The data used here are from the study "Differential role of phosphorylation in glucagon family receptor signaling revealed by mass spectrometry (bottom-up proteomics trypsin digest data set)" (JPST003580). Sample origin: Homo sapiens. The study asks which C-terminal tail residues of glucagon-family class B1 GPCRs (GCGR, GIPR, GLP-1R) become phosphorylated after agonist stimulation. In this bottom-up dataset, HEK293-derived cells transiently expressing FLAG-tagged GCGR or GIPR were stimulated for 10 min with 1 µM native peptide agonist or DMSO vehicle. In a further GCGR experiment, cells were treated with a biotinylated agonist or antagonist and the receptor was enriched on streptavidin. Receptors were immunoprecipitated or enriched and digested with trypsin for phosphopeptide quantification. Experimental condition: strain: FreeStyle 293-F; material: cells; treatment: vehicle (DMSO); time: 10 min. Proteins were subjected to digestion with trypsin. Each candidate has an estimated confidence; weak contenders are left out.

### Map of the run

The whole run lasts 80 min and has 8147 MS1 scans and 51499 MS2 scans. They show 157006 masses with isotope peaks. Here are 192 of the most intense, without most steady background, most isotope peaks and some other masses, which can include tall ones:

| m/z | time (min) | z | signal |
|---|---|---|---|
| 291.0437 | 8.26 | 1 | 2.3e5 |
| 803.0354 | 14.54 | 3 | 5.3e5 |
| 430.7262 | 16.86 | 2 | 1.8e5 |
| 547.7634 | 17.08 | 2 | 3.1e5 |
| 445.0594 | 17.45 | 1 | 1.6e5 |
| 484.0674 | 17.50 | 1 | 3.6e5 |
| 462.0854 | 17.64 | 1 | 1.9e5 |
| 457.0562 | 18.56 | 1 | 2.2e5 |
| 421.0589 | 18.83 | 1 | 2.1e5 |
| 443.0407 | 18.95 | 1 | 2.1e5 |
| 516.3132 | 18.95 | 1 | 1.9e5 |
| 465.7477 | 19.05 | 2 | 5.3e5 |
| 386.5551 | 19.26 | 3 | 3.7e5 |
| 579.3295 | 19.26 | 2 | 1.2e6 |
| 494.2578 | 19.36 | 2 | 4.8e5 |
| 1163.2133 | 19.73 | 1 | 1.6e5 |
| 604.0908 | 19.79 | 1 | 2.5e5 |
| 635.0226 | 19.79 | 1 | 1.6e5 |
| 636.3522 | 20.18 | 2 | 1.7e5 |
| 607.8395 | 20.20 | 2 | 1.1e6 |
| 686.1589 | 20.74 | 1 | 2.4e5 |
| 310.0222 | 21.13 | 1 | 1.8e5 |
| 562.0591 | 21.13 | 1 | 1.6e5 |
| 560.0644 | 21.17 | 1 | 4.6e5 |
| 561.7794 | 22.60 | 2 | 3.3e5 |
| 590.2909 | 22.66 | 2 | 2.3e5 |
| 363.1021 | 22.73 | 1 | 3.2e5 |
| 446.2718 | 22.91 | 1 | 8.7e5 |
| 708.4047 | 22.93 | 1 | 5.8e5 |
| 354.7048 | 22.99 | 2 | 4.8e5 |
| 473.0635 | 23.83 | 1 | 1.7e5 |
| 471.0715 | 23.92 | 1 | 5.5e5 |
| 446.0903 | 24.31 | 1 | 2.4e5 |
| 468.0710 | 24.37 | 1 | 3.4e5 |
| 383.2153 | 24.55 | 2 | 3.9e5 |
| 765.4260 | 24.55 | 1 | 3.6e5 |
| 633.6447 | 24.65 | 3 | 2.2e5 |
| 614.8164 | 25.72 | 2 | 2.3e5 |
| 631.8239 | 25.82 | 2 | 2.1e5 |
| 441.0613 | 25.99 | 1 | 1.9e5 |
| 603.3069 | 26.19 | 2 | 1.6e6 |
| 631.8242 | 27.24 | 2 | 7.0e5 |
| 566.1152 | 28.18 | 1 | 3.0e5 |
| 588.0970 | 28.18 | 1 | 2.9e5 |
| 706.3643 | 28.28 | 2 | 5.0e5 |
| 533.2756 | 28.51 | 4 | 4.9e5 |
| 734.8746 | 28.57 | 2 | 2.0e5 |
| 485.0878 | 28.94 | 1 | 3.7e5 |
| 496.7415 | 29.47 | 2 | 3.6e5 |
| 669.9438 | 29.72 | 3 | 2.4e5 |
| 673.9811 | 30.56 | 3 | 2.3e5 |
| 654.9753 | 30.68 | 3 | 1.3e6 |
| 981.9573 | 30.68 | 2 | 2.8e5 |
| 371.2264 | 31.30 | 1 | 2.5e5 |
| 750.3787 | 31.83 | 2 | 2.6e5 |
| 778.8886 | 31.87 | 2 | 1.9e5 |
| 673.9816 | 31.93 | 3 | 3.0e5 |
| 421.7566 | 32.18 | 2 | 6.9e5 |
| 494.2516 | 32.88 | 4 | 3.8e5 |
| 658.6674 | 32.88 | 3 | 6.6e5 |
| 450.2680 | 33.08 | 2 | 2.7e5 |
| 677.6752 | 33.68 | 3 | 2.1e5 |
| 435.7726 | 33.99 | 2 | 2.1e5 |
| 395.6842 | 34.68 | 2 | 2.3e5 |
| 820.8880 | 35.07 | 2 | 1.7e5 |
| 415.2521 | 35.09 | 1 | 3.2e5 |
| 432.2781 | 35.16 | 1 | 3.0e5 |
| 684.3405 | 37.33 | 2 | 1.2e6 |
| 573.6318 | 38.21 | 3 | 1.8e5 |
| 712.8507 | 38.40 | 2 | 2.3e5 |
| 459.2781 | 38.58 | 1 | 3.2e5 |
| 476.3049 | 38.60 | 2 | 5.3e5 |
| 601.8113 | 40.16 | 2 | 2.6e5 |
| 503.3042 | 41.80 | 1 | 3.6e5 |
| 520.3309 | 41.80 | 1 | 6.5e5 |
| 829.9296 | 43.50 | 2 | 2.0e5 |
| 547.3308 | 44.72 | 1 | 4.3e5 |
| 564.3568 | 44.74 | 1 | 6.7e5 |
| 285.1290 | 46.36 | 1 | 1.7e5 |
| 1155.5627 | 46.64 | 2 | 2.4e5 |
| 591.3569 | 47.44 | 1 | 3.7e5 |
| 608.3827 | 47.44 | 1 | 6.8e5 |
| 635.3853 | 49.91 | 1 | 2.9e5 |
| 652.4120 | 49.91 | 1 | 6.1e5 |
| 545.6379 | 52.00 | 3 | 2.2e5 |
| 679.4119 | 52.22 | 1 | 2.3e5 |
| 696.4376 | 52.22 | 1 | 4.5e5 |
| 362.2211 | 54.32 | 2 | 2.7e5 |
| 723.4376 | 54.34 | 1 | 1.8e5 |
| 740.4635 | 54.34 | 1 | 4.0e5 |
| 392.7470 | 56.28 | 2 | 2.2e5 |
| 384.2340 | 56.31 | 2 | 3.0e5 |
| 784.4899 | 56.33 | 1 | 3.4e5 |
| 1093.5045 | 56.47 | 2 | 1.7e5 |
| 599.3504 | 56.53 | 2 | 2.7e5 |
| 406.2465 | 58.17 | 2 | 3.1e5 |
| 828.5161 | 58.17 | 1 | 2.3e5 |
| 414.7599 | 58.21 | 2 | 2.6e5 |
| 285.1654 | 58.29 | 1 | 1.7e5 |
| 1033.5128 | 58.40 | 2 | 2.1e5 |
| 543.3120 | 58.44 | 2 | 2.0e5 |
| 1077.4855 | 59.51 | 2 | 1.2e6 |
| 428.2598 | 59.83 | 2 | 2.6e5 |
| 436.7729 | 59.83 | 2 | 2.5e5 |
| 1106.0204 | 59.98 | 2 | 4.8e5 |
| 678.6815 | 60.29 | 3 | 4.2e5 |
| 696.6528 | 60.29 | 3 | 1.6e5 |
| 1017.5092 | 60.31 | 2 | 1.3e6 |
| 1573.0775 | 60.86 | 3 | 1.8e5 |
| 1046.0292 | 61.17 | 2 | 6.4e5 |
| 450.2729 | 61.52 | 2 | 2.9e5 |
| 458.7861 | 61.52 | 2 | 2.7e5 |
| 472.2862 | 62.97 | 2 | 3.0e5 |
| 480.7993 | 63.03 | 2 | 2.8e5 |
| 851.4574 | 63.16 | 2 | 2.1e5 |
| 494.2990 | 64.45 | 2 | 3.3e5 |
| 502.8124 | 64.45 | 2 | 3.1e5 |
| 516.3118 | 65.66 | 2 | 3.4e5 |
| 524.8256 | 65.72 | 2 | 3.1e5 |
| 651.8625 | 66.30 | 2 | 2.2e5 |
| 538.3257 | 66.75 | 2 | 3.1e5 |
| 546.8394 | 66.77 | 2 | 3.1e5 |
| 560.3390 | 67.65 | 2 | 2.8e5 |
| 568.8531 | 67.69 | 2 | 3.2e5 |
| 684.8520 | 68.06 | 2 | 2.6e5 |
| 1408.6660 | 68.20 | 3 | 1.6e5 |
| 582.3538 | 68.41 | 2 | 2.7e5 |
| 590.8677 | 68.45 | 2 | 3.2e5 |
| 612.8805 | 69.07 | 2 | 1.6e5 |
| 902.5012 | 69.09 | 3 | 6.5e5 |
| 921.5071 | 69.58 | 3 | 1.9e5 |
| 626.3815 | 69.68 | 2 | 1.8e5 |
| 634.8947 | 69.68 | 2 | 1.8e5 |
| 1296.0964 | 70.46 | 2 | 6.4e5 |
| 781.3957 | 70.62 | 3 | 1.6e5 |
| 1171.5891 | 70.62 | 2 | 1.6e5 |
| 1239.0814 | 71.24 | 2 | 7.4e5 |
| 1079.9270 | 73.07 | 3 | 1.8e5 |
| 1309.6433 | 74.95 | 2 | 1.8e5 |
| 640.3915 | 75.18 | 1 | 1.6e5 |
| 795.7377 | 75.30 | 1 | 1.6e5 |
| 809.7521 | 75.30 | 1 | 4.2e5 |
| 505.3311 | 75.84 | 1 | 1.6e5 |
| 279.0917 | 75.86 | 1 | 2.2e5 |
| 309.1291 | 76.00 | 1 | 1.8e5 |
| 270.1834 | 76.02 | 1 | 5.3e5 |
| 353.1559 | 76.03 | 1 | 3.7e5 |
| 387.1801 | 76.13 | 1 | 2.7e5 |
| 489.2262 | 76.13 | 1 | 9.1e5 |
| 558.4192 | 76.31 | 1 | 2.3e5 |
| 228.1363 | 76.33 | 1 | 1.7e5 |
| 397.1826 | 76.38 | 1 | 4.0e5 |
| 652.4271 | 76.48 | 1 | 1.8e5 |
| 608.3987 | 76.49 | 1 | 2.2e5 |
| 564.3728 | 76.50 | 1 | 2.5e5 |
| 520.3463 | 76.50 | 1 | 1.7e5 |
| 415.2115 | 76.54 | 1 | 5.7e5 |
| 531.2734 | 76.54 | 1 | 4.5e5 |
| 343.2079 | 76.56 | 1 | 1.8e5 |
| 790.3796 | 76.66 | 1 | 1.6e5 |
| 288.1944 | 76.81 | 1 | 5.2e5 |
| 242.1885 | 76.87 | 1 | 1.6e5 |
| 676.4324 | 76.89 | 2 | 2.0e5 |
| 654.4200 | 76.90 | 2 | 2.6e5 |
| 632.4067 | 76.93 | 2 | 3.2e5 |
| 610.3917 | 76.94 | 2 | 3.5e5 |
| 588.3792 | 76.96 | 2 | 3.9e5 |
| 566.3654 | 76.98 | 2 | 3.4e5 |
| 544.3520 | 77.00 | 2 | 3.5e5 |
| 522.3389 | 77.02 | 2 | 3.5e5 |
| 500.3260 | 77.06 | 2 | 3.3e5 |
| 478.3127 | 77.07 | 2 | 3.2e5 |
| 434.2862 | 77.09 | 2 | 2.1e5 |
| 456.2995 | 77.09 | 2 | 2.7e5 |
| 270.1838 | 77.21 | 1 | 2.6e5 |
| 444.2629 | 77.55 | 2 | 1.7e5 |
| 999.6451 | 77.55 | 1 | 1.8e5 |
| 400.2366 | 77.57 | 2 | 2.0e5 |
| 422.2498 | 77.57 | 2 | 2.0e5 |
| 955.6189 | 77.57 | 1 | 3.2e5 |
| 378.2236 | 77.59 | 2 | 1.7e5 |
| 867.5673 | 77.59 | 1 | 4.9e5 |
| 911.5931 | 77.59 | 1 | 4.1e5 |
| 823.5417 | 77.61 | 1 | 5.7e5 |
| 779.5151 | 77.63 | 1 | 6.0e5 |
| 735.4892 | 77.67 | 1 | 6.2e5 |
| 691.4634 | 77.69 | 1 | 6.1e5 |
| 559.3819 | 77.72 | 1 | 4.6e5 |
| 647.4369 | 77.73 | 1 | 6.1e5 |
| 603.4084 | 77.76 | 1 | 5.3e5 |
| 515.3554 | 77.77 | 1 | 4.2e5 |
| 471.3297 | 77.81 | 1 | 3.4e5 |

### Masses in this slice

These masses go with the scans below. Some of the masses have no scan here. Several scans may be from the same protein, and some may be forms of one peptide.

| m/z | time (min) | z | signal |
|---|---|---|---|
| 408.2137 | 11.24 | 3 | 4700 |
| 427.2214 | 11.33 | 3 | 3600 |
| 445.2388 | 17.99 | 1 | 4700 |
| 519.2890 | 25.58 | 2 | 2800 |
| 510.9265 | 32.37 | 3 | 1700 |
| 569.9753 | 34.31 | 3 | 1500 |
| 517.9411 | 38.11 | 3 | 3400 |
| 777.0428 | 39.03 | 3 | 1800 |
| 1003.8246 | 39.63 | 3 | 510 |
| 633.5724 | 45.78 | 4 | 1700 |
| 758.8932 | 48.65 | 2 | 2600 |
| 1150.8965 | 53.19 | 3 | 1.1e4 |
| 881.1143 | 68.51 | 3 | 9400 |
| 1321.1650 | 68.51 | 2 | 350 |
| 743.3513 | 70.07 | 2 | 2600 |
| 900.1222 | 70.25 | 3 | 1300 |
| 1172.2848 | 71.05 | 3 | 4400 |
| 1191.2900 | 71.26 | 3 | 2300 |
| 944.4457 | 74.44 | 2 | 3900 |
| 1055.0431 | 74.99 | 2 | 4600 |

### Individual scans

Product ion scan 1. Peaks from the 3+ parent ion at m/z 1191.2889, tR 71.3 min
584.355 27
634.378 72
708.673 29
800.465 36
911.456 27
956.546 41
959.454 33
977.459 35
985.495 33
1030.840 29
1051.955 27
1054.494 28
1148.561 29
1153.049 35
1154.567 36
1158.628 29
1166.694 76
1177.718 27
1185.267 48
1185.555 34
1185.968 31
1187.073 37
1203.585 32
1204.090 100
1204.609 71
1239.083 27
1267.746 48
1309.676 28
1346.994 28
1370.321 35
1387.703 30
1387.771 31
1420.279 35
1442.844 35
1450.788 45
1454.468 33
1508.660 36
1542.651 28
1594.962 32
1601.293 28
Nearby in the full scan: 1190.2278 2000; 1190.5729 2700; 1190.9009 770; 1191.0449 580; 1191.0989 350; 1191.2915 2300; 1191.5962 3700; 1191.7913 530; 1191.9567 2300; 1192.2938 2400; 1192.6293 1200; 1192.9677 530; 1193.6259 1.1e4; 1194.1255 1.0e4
Marked peaks: none
What it could be: unknown

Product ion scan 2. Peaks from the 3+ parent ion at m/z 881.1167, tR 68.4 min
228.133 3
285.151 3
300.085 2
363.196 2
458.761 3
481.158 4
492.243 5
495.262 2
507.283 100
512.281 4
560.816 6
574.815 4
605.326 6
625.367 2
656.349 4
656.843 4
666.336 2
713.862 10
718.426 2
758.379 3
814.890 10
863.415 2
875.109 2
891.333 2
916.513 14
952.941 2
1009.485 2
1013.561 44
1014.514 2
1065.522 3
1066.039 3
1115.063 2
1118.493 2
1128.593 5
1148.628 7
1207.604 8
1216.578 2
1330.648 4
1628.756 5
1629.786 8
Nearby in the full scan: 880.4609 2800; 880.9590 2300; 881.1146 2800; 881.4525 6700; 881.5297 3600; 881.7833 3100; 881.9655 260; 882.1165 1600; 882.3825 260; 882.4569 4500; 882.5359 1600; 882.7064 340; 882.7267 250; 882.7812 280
Marked peaks: 228.133: b2, 285.151: b3, 363.196: y3, 458.761: y8^2, 481.158: internal YDSD, 492.243: y4, 495.262: b5-NH3, 507.283: y9^2, 512.281: b5, 574.815: b10^2, 605.326: y5, 625.367: b6, 656.349: b11^2, 713.862: b12^2, 814.890: b14^2, 863.415: b15^2, 875.109: prec-H2O^3, 916.513: y8, 1013.561: y9, 1065.522: y18^2, 1115.063: y19^2, 1128.593: y10, 1148.628: b10, 1207.604: y21^2, 1330.648: y12, 1628.756: b14
What it could be:
1. NLGQVLLHC(cam)LYDSDPPTLLETSR (prob. 99%)
Source protein: Protein SAAL1 (SAAL1, Q96ER3)

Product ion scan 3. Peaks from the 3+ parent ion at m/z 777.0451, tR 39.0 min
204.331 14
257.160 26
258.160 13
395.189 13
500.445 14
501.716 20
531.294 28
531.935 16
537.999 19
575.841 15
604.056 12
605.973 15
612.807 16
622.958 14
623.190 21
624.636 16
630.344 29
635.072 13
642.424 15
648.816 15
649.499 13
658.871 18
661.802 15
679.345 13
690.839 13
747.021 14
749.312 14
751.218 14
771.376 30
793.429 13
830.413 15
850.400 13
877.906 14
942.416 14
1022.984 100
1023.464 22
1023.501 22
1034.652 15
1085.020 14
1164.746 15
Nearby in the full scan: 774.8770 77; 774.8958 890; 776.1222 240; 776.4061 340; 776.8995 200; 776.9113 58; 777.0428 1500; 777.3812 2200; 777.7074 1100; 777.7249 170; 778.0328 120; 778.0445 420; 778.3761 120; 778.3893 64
Marked peaks: none
What it could be: unidentified

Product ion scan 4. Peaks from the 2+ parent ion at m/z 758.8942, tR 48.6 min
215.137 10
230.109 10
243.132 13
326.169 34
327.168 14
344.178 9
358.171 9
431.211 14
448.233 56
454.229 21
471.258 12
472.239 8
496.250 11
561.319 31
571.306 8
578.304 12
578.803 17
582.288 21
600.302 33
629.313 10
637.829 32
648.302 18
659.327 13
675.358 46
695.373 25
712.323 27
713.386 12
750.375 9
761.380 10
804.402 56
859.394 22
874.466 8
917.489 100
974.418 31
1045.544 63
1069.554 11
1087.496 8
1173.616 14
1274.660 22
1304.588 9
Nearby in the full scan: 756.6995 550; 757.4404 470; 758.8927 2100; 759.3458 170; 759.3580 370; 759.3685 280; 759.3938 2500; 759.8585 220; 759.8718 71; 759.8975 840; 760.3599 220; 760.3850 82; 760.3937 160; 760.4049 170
Marked peaks: 215.137: a2, 243.132: b2, 326.169: b3-H2O, 344.178: b3, 358.171: internal TQQ, 431.211: y3-NH3, 448.233: y3, 454.229: b4-H2O, 471.258: internal ITQQ, 472.239: b4, 561.319: y4, 578.304: y9-H2O^2, 582.288: b5-H2O, 600.302: b5, 629.313: y10-NH3^2, 637.829: y10^2, 675.358: y5, 695.373: b6-H2O, 713.386: b6, 750.375: prec-NH3^2, 804.402: y6, 917.489: y7, 1045.544: y8, 1069.554: b9, 1173.616: y9, 1274.660: y10
What it could be:
1. EITQQLENIC(cam)LR (prob. 99%)
Source protein: Importin-8 (IPO8, O15397)

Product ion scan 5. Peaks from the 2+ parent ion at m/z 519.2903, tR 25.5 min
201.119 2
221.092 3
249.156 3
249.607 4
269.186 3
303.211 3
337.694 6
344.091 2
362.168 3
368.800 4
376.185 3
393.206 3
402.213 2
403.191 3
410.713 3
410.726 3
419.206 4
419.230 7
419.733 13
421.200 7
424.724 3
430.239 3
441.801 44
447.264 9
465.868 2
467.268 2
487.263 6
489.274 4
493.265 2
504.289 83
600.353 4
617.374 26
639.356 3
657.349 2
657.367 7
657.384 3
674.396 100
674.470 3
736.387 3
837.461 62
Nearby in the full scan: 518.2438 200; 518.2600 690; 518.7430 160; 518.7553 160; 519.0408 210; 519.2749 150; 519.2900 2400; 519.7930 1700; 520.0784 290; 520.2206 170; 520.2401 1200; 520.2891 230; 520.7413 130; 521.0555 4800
Marked peaks: 221.092: internal YG, 303.211: y2, 403.191: b4-H2O, 410.713: y8-NH3^2, 419.230: y8^2, 421.200: b4, 430.239: y4-NH3, 447.264: y4, 467.268: y9-NH3^2, 487.263: y5-NH3, 504.289: y5, 600.353: y6-NH3, 617.374: y6, 657.367: y7-NH3, 674.396: y7, 837.461: y8
What it could be:
1. SLYGLGGSKR (prob. 99%)
Source protein: Keratin, type II cytoskeletal 6A (KRT6A, P02538) (or a close relative), a common contaminant

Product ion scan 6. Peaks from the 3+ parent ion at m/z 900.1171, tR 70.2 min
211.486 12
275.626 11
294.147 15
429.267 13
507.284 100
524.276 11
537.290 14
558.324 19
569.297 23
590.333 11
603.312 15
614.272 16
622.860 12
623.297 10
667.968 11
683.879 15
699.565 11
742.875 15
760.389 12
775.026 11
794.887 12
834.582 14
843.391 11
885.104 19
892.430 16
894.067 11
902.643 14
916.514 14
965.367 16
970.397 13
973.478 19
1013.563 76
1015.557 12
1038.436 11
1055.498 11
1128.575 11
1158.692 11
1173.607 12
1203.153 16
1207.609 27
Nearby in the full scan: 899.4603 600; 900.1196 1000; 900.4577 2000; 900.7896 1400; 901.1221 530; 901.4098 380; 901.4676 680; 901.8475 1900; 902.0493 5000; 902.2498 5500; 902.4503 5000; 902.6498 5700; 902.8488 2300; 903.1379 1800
Marked peaks: 507.284: y9^2, 569.297: b5, 794.887: y14-H2O^2, 843.391: b14^2, 916.514: y8, 1013.563: y9, 1128.575: y10, 1207.609: y21^2
What it could be:
1. (cam)-NLGQVLLHC(cam)LYDSDPPTLLETSR (prob. 35%)
Source protein: Protein SAAL1 (SAAL1, Q96ER3), if the peptide is right

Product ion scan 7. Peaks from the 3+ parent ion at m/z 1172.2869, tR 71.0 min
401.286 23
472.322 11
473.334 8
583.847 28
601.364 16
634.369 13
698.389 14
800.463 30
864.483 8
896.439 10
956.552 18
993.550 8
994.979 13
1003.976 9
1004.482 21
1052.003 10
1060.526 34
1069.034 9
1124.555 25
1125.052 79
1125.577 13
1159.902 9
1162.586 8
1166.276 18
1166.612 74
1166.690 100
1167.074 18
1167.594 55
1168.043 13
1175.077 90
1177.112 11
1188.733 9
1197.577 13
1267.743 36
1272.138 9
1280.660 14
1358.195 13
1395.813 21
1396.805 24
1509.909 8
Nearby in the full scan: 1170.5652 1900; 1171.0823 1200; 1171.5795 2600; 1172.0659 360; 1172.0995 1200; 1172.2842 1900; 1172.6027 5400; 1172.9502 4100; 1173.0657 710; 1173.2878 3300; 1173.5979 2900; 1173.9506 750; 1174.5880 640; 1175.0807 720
Marked peaks: 401.286: y3, 472.322: y4, 583.847: y11^2, 601.364: y5, 634.369: y12^2, 698.389: y13^2, 800.463: y7, 896.439: b17^2, 956.552: y9, 993.550: y18^2, 994.979: b19-H2O^2, 1003.976: b19^2, 1004.482: b19^2 isotope, 1052.003: b20-NH3^2, 1060.526: b20^2, 1124.555: b21^2, 1166.276: prec-H2O^3, 1166.612: prec-NH3^3, 1166.690: y11, 1175.077: b22^2, 1197.577: b12, 1267.743: y12, 1358.195: b26^2, 1395.813: y13, 1396.805: y13 isotope
What it could be:
1. VAAHFGATDLDVANFYVSQLQTPIGVQAEALLR (prob. 90%)
Source protein: Gem-associated protein 7 (GEMIN7, Q9H840)

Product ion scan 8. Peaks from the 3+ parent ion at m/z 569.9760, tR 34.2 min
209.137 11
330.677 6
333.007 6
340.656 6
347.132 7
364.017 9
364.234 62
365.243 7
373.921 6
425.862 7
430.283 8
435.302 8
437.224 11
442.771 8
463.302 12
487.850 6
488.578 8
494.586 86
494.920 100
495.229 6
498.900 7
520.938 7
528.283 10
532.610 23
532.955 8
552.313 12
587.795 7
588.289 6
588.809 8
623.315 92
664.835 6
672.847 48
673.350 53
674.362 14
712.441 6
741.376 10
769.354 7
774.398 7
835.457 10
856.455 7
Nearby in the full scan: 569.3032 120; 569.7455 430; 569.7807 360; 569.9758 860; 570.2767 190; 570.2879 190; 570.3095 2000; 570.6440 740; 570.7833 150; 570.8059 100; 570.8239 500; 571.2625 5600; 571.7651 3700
Marked peaks: 330.677: y5^2, 364.234: b3, 430.283: y3, 437.224: y7^2, 463.302: b4, 494.586: y13^3, 494.920: y13^3 isotope, 528.283: y4-NH3, 587.795: y10^2, 623.315: y11^2, 672.847: y12^2, 673.350: y12^2 isotope, 741.376: y13^2, 774.398: y6, 835.457: b8
What it could be:
1. LLHVAVSDVNDDVRR (prob. 99%)
Source protein: 26S proteasome non-ATPase regulatory subunit 1 (PSMD1, Q99460)

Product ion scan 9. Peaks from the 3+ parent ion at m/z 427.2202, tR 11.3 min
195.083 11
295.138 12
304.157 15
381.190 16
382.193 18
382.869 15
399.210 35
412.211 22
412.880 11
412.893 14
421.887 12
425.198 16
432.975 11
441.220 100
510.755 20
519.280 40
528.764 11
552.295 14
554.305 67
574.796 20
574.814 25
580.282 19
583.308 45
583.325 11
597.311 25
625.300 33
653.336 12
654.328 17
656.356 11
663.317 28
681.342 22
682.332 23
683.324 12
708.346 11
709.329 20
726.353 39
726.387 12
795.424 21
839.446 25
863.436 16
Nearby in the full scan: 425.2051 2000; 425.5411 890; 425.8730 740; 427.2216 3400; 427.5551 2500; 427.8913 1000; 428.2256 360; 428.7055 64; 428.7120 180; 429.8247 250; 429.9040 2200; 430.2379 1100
Marked peaks: 399.210: b3, 441.220: y3, 519.280: y8^2, 554.305: y4, 574.796: y9-NH3^2, 583.308: y9^2, 597.311: a5, 625.300: b5, 708.346: b6-H2O, 709.329: b6-NH3, 726.353: b6, 863.436: y7-H2O
What it could be:
1. (cam)-GQRPETLHER (prob. 80%)
Source protein: Sigma intracellular receptor 2 (TMEM97, Q5BJF2), if the peptide is right

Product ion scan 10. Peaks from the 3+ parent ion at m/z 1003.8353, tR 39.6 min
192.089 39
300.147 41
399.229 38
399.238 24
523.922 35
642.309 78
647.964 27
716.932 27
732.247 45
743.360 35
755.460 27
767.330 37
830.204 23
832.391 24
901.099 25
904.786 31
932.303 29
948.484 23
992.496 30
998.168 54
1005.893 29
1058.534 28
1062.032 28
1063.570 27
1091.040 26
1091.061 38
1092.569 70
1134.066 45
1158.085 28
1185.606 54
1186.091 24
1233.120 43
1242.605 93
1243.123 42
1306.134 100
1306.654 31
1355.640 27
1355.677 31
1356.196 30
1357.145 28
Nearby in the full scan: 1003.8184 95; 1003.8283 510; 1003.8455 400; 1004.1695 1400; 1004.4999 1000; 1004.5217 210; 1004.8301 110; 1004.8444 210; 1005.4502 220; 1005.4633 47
Marked peaks: 399.229: b3, 642.309: b5, 743.360: b6, 998.168: prec-NH3^3, 1062.032: y22^2, 1134.066: y24^2, 1233.120: y26-H2O^2, 1243.123: b25-H2O^2, 1306.134: y27^2, 1355.677: y28^2
What it could be:
1. (cam)-IEVQDTSGGTTALRPSASTQALSSSVSSSK (prob. 40%)
Source protein: DNA damage-binding protein 1 (DDB1, Q16531), if the peptide is right

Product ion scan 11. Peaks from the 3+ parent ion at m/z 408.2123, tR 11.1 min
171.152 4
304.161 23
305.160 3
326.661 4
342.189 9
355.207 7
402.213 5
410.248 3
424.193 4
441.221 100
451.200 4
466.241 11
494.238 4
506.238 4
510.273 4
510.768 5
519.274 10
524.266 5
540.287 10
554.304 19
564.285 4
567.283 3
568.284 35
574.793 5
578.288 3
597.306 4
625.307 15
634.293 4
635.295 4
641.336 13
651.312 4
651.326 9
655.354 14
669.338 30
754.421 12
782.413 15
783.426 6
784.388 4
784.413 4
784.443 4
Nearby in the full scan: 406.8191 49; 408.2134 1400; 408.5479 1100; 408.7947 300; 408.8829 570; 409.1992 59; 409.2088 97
Marked peaks: 304.161: y2, 326.661: b6-NH3^2, 342.189: b3, 402.213: prec-H2O^3, 424.193: y3-NH3, 441.221: y3, 510.273: y8-H2O^2, 510.768: y8-NH3^2, 519.274: y8^2, 540.287: a5, 554.304: y4, 568.284: b5, 574.793: y9-NH3^2, 641.336: a6, 651.326: b6-H2O, 655.354: y5, 669.338: b6, 754.421: a7, 782.413: b7, 784.388: y6
What it could be:
1. GQRPETLHER (prob. 99%)
Source protein: Sigma intracellular receptor 2 (TMEM97, Q5BJF2)

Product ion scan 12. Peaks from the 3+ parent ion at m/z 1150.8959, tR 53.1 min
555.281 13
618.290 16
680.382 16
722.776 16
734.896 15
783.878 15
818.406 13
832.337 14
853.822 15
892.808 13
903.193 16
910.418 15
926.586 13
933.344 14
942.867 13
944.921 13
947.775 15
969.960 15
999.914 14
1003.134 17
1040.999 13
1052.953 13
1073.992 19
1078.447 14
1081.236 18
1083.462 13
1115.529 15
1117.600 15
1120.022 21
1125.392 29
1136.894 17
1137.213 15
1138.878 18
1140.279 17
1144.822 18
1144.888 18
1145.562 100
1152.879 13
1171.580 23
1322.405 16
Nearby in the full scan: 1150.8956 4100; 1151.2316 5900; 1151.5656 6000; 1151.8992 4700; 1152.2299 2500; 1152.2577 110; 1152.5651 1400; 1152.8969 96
Marked peaks: 555.281: y10^2, 618.290: b6-H2O, 783.878: y14^2, 818.406: b8-H2O, 969.960: y18-NH3^2, 1144.888: prec-H2O^3, 1171.580: y22^2
What it could be:
1. QSSGLYSLSSVVSVTSSSQPVTC(cam)NVAH(cam)PATNTK (prob. 30%)

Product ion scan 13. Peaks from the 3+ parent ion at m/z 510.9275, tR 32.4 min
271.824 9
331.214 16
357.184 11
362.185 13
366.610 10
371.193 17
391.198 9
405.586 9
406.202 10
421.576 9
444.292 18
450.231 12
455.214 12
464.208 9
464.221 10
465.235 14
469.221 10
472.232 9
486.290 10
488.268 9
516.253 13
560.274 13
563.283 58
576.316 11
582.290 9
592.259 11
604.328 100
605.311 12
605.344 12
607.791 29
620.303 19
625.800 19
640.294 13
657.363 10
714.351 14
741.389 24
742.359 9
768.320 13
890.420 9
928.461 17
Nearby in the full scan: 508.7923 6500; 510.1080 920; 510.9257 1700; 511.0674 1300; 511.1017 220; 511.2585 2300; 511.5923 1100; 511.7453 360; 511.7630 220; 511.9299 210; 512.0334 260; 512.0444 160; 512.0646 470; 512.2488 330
Marked peaks: 331.214: y3, 371.193: y6^2, 406.202: b3, 444.292: y4, 455.214: b7-H2O^2, 464.221: b7^2, 563.283: y9^2, 604.328: y5, 620.303: y10^2, 741.389: y6
What it could be:
1. KYNPTWHC(cam)IVGR (prob. 99%)
Source protein: Dynein light chain 1, cytoplasmic (DYNLL1, P63167) (or a close relative)

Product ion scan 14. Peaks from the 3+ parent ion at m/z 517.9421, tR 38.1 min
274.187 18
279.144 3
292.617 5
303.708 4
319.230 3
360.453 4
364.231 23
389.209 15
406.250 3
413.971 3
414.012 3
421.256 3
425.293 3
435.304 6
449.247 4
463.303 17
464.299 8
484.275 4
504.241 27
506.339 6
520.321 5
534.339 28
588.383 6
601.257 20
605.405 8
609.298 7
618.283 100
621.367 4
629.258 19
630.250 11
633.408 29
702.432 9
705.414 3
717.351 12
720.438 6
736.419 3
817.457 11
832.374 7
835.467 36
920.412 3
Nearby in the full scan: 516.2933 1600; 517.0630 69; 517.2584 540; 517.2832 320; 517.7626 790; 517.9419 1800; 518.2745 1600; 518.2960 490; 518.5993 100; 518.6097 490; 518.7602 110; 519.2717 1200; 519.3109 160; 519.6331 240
Compared with scan 8, this peptide measures about 156.10 Da lighter. The peaks in common include scan 8's b3, b4 and b8. Shifted by that mass: that scan's y3 to 274.187 (y2 here), y6 to 618.283 (y5 here).
Marked peaks: 274.187: y2, 364.231: b3, 389.209: y3, 421.256: internal LHVA, 435.304: a4, 463.303: b4, 504.241: y4, 534.339: b5, 601.257: y5-NH3, 618.283: y5, 633.408: b6, 702.432: b7-H2O, 717.351: y6, 720.438: b7, 817.457: b8-H2O, 832.374: y7, 835.467: b8
What it could be:
1. LLHVAVSDVNDDVR (prob. 99%)
Source protein: 26S proteasome non-ATPase regulatory subunit 1 (PSMD1, Q99460)

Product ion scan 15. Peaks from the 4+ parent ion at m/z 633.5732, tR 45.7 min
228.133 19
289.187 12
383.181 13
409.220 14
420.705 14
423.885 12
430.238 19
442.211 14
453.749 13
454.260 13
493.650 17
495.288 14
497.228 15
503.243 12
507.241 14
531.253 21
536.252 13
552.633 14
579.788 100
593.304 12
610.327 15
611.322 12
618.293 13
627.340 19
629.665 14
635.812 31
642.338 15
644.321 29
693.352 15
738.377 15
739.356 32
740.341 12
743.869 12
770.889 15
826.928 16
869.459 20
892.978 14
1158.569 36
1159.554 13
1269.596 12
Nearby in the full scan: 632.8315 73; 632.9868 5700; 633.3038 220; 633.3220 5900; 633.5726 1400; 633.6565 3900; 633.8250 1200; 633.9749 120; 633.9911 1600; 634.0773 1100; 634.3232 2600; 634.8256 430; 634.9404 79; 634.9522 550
Marked peaks: none
What it could be: no peptide assigned

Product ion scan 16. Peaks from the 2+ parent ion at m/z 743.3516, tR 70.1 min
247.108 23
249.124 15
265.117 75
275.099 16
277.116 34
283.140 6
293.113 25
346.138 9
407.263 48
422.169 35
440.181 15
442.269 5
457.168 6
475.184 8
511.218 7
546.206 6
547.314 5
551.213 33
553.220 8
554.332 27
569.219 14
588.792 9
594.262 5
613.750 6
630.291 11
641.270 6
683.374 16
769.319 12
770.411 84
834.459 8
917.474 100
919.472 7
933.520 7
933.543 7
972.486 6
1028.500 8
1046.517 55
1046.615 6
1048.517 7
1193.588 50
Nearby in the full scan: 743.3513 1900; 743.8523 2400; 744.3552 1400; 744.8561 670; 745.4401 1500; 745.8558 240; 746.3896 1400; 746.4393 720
Marked peaks: 249.124: internal FE-CO, 265.117: a2, 275.099: b2-H2O, 277.116: internal FE, 293.113: b2, 407.263: y3, 422.169: b3-H2O, 440.181: b3, 511.218: internal FEFS, 551.213: b4-H2O, 554.332: y4, 569.219: b4, 683.374: y5, 770.411: y6, 917.474: y7, 1028.500: y8-H2O, 1046.517: y8, 1193.588: y9
What it could be:
1. EYFEFSEFFLK (prob. 99%)
Source protein: Importin-8 (IPO8, O15397)

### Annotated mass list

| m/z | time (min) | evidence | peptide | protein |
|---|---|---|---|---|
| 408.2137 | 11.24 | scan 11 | GQRPETLHER | TMEM97 |
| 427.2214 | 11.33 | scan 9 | (cam)-GQRPETLHER (uncertain) | TMEM97, if the peptide is right |
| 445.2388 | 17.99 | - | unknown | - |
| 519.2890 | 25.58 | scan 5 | SLYGLGGSKR | KRT6A (or a close relative), a contaminant |
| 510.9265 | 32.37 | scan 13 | KYNPTWHC(cam)IVGR | DYNLL1 (or a close relative) |
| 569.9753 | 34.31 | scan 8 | LLHVAVSDVNDDVRR | PSMD1 |
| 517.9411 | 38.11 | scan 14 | LLHVAVSDVNDDVR | PSMD1 |
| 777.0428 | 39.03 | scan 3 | unknown | - |
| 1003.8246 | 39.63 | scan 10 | (cam)-IEVQDTSGGTTALRPSASTQALSSSVSSSK (only a guess) | DDB1, if the peptide is right |
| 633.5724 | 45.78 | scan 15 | unknown | - |
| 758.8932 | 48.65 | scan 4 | EITQQLENIC(cam)LR | IPO8 |
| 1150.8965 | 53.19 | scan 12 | QSSGLYSLSSVVSVTSSSQPVTC(cam)NVAH(cam)PATNTK (only a guess) | - |
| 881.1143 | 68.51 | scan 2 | NLGQVLLHC(cam)LYDSDPPTLLETSR | SAAL1 |
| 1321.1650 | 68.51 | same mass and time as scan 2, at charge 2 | NLGQVLLHC(cam)LYDSDPPTLLETSR | SAAL1 |
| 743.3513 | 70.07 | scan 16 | EYFEFSEFFLK | IPO8 |
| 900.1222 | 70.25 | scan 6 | (cam)-NLGQVLLHC(cam)LYDSDPPTLLETSR (only a guess) | SAAL1, if the peptide is right |
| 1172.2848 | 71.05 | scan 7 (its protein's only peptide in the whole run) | VAAHFGATDLDVANFYVSQLQTPIGVQAEALLR | GEMIN7 (rests on one peptide) |
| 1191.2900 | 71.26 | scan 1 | unknown | - |
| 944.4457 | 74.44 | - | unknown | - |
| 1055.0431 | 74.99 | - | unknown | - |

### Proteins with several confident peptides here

- Scans 4 and 16: 2 peptides of Importin-8 (IPO8, O15397). These scans cover residues 285-295 and 627-638 of its 1037 residues.
- Scans 8 and 14: 2 peptides of 26S proteasome non-ATPase regulatory subunit 1 (PSMD1, Q99460). These scans cover residues 602-616 of its 953 residues.